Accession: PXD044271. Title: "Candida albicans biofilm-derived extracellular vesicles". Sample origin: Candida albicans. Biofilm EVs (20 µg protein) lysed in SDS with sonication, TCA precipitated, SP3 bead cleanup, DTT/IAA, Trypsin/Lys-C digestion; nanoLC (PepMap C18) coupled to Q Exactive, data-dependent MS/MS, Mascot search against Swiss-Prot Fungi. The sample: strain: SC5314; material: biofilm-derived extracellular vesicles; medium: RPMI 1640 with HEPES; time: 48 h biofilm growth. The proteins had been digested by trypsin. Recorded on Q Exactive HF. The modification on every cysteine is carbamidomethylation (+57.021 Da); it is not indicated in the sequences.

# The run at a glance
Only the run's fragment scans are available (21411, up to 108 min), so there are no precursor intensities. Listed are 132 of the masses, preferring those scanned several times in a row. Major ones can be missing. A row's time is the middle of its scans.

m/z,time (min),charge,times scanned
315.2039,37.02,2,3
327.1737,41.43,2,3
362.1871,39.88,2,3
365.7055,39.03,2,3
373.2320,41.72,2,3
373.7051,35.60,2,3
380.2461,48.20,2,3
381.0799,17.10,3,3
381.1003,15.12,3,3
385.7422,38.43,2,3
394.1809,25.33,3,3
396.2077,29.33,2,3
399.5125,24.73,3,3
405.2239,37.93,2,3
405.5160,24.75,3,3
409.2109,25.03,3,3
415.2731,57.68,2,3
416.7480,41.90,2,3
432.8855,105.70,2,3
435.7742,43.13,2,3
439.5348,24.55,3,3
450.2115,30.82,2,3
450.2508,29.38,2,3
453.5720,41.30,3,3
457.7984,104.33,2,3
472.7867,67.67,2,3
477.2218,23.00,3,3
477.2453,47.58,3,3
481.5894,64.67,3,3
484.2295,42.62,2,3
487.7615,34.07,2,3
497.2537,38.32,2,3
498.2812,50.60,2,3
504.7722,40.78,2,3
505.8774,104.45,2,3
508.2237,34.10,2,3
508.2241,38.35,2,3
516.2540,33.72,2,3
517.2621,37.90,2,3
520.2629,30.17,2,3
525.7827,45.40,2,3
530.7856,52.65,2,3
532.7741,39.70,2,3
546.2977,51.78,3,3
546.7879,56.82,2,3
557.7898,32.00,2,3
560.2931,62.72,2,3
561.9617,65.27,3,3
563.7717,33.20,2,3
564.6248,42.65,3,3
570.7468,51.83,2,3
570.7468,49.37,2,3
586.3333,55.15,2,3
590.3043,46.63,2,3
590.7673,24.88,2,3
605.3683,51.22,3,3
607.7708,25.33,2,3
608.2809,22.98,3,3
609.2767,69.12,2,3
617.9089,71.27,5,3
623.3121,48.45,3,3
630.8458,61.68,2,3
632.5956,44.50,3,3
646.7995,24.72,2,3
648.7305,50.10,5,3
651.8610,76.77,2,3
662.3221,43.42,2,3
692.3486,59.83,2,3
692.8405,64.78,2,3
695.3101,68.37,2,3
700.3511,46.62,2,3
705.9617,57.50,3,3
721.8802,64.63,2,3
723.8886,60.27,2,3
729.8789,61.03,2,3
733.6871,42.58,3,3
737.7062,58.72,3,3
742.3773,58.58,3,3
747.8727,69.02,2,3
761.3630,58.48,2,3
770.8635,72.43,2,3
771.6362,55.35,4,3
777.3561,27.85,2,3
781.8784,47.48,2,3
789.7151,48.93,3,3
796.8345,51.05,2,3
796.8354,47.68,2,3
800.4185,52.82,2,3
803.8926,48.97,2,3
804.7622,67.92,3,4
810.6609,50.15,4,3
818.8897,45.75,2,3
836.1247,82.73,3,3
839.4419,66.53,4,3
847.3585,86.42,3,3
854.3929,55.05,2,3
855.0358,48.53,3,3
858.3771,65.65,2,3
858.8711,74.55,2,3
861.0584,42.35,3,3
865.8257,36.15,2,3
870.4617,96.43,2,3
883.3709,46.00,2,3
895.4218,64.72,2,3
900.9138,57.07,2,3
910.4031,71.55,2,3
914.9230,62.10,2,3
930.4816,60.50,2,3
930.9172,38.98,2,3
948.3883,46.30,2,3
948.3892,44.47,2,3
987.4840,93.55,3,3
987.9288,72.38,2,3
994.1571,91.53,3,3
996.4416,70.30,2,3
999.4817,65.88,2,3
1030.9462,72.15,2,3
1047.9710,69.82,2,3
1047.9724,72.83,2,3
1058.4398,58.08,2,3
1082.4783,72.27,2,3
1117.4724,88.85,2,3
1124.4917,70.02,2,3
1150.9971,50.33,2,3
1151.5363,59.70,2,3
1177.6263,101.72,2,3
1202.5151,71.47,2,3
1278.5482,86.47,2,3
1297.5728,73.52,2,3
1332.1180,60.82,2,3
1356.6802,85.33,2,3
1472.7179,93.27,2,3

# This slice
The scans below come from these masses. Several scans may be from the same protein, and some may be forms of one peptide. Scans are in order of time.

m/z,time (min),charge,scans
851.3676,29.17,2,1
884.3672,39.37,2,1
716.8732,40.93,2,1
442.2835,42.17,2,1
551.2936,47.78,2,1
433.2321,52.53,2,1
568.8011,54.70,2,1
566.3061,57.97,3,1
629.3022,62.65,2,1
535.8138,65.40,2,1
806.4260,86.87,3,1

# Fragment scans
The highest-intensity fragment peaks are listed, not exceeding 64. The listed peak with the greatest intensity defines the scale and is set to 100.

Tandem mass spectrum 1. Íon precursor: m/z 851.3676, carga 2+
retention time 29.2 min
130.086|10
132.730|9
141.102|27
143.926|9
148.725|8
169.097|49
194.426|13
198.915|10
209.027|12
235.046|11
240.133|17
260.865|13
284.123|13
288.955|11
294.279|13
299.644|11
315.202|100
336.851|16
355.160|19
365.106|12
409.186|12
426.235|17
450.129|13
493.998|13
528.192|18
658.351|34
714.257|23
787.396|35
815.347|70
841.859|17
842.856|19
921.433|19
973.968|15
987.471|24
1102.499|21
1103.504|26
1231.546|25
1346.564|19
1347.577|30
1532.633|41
Assignment: APADDEDAEESQQPAK selected as M+1, high, 99%
Peak identities: 130.086 y1-NH3, 141.102 a2, 169.097 b2, 240.133 b3, 284.123 int. PAD, 315.202 y3, 355.160 b4, 426.235 y4-NH3, 528.192 int. PADDE, 658.351 y6, 714.257 b7, 787.396 y7, 815.347 y15 2+, 841.859 precursor-H2O 2+, 987.471 y9, 1102.499 y10, 1103.504 y10 M+1, 1231.546 y11, 1346.564 y12, 1347.577 y12 M+1, 1532.633 y14

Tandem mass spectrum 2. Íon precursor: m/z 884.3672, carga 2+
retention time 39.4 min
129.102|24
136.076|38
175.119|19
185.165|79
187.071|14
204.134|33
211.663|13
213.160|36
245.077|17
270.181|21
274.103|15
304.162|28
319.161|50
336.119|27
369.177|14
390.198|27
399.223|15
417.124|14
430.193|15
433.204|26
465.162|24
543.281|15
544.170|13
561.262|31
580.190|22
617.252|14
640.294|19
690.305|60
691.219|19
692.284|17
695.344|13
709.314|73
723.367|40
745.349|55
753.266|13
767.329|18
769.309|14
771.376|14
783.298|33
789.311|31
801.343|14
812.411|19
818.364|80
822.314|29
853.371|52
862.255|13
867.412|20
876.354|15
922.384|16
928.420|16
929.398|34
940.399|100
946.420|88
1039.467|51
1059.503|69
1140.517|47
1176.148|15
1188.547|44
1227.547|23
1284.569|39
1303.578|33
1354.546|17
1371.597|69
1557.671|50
Assignment: YGDEDELQQEQEER, high, 99%
Peak identities: 136.076 Y immonium, 175.119 y1, 304.162 y2, 336.119 b3, 417.124 int. GDED, 433.204 y3, 465.162 b4, 561.262 y4, 580.190 b5, 690.305 y5, 691.219 b6-H2O, 801.343 y6-NH3, 818.364 y6, 822.314 b7, 928.420 y7-H2O, 929.398 y7-NH3, 946.420 y7, 1059.503 y8, 1188.547 y9, 1303.578 y10

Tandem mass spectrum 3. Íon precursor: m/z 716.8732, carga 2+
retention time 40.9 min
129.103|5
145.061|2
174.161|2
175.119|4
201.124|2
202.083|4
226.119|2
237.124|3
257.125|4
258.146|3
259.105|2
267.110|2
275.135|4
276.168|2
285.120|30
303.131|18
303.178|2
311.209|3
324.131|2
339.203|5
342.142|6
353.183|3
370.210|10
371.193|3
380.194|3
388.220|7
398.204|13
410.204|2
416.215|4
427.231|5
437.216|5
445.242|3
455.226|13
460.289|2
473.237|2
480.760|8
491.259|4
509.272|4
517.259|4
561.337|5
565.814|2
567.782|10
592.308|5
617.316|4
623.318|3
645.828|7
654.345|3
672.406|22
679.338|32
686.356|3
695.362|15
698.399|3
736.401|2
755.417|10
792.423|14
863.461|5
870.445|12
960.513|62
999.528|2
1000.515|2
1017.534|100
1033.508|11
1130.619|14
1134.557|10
Assignment: SGGTIGPAISTSTGAR, high, 99%
Peak identities: 145.061 b2, 175.119 y1, 201.124 int. IS, 202.083 b3, 226.119 int. GPA, 275.135 a4, 285.120 b4-H2O, 303.131 b4, 303.178 y3, 339.203 int. IGPA, 388.220 a5, 398.204 b5-H2O, 416.215 b5, 445.242 a6, 455.226 b6-H2O, 473.237 b6, 480.760 y10 2+, 491.259 y5, 509.272 y11 2+, 565.814 y12 2+, 592.308 y6, 623.318 b8-H2O, 679.338 y7, 736.401 b9-H2O, 792.423 y8, 863.461 y9, 960.513 y10, 999.528 y11-H2O, 1000.515 y11-NH3, 1017.534 y11, 1130.619 y12

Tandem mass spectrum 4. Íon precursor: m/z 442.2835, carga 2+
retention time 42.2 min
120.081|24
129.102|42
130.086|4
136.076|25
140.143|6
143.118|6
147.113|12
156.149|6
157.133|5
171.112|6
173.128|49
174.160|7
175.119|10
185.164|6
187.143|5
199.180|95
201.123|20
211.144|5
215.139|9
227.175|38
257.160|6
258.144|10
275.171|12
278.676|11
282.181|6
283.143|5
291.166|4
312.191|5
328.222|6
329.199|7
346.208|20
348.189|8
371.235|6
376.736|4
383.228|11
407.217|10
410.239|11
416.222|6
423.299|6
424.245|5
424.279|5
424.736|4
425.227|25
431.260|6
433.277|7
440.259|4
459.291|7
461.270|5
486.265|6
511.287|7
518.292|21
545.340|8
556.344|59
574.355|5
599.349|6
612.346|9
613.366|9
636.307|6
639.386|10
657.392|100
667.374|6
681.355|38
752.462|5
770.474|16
Assignment: IITPLAQK, high, 99%
Peak identities: 129.102 y1-H2O, 130.086 y1-NH3, 147.113 y1, 187.143 int. IT-CO, 199.180 a2, 211.144 int. PL, 215.139 int. IT, 227.175 b2, 257.160 y2-H2O, 258.144 y2-NH3, 275.171 y2, 278.676 y5 2+, 282.181 int. PLA, 312.191 int. ITP, 328.222 b3, 329.199 y6 2+, 346.208 y3, 376.736 y7-H2O 2+, 383.228 int. TPLA, 410.239 int. PLAQ, 433.277 precursor-H2O 2+, 459.291 y4, 556.344 y5, 639.386 y6-H2O, 657.392 y6, 752.462 y7-H2O, 770.474 y7
Probably mixed in: SLYGLGGSK/2 at m/z 441.24, with 201.123 b2, 291.166 y3, 348.189 y4, 461.270 y5, 518.292 y6, 681.355 y7

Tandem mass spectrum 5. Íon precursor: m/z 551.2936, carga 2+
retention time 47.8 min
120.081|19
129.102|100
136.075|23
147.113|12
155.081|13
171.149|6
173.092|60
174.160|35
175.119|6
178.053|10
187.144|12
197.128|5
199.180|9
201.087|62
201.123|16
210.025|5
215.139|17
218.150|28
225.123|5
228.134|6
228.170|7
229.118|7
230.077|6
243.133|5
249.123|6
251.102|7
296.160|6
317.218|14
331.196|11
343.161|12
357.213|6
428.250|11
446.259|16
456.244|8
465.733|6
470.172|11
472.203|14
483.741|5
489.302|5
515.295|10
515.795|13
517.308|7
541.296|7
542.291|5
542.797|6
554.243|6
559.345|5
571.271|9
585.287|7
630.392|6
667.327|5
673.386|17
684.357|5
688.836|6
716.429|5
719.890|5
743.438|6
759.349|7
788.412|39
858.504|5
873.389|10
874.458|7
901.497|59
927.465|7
Assignment: AELDNIEVKA, high, 99%
Peak identities: 173.092 a2, 201.087 b2, 201.123 y2-NH3, 218.150 y2, 296.160 b3-H2O, 317.218 y3, 343.161 int. LDN, 357.213 int. EVK, 428.250 y4-H2O, 446.259 y4, 456.244 int. LDNI, 472.203 int. ELDN, 542.291 precursor-H2O 2+, 542.797 precursor-H2O 2+ M+1, 559.345 y5, 673.386 y6, 788.412 y7, 901.497 y8

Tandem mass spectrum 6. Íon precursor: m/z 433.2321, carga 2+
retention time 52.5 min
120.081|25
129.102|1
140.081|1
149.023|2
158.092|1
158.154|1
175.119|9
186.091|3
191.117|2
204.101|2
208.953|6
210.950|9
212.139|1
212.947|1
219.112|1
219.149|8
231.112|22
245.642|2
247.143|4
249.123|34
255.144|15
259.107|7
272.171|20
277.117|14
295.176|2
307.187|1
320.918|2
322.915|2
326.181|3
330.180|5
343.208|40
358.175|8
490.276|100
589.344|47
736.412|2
Assignment: EFVFAPR, high, 99%
Peak identities: 120.081 F immonium, 158.092 y1-NH3, 175.119 y1, 191.117 int. FA-CO, 219.112 int. FA, 219.149 int. FV-CO, 245.642 y4 2+, 247.143 int. FV, 249.123 a2, 255.144 y2-NH3, 259.107 b2-H2O, 272.171 y2, 277.117 b2, 295.176 y5 2+, 326.181 y3-NH3, 343.208 y3, 358.175 b3-H2O, 490.276 y4, 589.344 y5, 736.412 y6

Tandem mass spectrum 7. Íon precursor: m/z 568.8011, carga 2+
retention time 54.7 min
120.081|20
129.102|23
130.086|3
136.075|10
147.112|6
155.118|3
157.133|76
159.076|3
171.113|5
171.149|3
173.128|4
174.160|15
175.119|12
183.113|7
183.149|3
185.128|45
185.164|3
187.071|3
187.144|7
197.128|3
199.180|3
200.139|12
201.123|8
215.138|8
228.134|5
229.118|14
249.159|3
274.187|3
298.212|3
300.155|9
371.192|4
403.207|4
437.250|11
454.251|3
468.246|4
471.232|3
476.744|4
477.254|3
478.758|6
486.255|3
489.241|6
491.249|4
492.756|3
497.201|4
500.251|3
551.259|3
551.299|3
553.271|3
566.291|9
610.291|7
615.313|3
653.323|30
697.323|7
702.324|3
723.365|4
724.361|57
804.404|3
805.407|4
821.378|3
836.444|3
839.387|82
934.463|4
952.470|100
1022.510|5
Assignment: AILDASEYVR, high, 99%
Peak identities: 136.075 Y immonium, 157.133 a2, 159.076 int. AS, 175.119 y1, 185.128 b2, 187.071 int. DA, 201.123 int. LD-CO, 229.118 int. LD, 274.187 y2, 298.212 b3, 300.155 int. LDA, 437.250 y3, 476.744 y8 2+, 566.291 y4, 653.323 y5, 724.361 y6, 821.378 y7-H2O, 839.387 y7, 934.463 y8-H2O, 952.470 y8

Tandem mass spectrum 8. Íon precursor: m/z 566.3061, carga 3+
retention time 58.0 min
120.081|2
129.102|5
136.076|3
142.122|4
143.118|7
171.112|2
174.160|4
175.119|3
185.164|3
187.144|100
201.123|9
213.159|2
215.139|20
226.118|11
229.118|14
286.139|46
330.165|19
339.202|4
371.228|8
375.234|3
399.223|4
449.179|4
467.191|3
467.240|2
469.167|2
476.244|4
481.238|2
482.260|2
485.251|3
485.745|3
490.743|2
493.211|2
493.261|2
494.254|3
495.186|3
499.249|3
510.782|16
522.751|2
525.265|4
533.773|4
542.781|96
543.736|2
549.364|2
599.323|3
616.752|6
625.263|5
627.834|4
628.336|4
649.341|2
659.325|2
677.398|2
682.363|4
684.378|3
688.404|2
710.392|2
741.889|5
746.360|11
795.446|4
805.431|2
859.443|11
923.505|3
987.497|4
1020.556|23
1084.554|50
Assignment: TIDLGIPQLSM[Oxidation]HSIR, high, 99%
Peak identities: 143.118 int. LG-CO, 171.112 int. LG, 175.119 y1, 187.144 a2, 201.123 int. LS, 215.139 b2, 226.118 int. PQ, 229.118 int. ID, 286.139 int. DLG, 330.165 b3, 339.202 int. IPQ, 375.234 y3, 399.223 int. IDLG, 482.260 b5-H2O, 485.251 y8-H2O 2+, 485.745 y8-NH3 2+, 494.254 y8 2+, 510.782 y9-CH4SO 2+, 533.773 y9-H2O 2+, 542.781 y9 2+, 599.323 y10 2+, 627.834 y11 2+, 628.336 y11 2+ M+1, 659.325 y5, 682.363 y6-CH4SO, 684.378 y12 2+, 741.889 y13 2+, 746.360 y6, 795.446 y7-CH4SO, 859.443 y7, 923.505 y8-CH4SO, 987.497 y8, 1020.556 y9-CH4SO, 1084.554 y9

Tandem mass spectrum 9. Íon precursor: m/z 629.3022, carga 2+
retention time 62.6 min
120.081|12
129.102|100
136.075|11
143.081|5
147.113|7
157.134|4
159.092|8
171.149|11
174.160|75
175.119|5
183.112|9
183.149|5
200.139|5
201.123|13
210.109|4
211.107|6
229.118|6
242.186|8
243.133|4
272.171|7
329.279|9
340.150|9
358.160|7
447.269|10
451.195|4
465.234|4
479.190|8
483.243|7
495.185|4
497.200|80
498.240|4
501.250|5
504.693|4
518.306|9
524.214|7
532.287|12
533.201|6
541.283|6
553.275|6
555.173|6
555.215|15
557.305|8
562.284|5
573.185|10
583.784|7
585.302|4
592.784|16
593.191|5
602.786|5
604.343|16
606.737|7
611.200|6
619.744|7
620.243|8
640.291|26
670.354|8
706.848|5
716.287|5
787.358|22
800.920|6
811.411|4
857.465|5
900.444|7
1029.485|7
Assignment: EVELFGSDFSK, fairly high, 85%
Peak identities: 120.081 F immonium, 129.102 y1-H2O, 147.113 y1, 201.123 a2, 211.107 b2-H2O, 229.118 b2, 340.150 b3-H2O, 358.160 b3, 640.291 y6, 787.358 y7, 900.444 y8, 1029.485 y9

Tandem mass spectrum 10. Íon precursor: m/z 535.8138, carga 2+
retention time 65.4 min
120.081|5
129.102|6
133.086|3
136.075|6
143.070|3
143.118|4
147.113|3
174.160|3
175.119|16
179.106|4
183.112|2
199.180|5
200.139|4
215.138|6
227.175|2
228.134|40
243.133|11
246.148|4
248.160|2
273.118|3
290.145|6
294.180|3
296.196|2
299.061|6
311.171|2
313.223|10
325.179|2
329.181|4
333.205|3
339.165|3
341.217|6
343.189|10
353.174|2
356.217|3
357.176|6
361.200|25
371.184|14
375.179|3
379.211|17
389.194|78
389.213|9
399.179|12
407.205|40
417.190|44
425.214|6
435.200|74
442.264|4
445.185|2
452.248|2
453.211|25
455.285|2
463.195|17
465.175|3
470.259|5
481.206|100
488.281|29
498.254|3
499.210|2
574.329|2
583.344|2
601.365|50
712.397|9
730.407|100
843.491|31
Assignment: GGLIELVVDR, high, 99%
Peak identities: 175.119 y1, 200.139 a3, 228.134 b3, 273.118 y2-NH3, 290.145 y2, 313.223 a4, 341.217 b4, 356.217 int. LIE, 389.213 y3, 442.264 a5, 452.248 b5-H2O, 455.285 int. IELV, 470.259 b5, 488.281 y4, 583.344 b6, 601.365 y5, 712.397 y6-H2O, 730.407 y6, 843.491 y7

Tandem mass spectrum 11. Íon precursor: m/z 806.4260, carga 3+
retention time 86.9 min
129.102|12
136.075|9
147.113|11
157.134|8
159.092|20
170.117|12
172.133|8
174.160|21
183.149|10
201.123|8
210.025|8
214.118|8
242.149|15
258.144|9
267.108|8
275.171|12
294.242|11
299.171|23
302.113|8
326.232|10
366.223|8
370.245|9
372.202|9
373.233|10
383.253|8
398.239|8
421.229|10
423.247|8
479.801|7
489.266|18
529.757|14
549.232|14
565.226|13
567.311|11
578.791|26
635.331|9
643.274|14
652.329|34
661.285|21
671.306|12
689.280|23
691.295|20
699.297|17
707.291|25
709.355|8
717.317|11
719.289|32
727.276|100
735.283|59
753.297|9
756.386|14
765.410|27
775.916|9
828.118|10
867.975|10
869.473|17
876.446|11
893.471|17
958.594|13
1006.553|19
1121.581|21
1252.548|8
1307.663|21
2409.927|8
Assignment: LANVSVGDILQWDLQLYDVQK, high, 99%
Peak identities: 129.102 y1-H2O, 136.075 Y immonium, 147.113 y1, 157.134 a2, 159.092 W immonium, 258.144 y2-NH3, 275.171 y2, 299.171 b3, 370.245 a4, 398.239 b4, 489.266 y4, 567.311 b6-NH3, 652.329 y5, 709.355 y11-H2O 2+, 756.386 b8, 765.410 y6, 869.473 b9, 876.446 y7-NH3, 893.471 y7, 1006.553 y8, 1121.581 y9, 1307.663 y10

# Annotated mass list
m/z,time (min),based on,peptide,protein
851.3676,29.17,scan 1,APADDEDAEESQQPAK selected as M+1,CDC60
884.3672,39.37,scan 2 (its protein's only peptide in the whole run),YGDEDELQQEQEER,CDC68 (rests on one peptide)
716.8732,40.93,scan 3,SGGTIGPAISTSTGAR,LAP41
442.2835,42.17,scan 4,IITPLAQK,QCR7
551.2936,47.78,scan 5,AELDNIEVKA,QCR7
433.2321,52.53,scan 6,EFVFAPR,LAP41
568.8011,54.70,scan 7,AILDASEYVR,CDC60
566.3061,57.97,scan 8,TIDLGIPQLSM[Oxidation]HSIR,LAP41
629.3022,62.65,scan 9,EVELFGSDFSK,CDC60
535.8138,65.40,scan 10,GGLIELVVDR,LAP41
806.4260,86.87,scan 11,LANVSVGDILQWDLQLYDVQK,LAP41

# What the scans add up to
- Scans 1, 7 and 9: 3 peptides of leucine--tRNA ligase (CDC60, A0A1D8PS12). These scans cover residues 119-145 and 914-923 of its 1097 residues.
- Scans 3, 6, 8, 10 and 11: 5 peptides of Metalloaminopeptidase (LAP41, A0A1D8PJE0). These scans cover residues 264-284, 293-299, 348-357 and 455-485 of its 517 residues.
- Scans 4 and 5: 2 peptides of Cytochrome b-c1 complex subunit 7, mitochondrial (QCR7, Q5ABS1). These scans cover residues 24-31 and 118-127 of its 127 residues.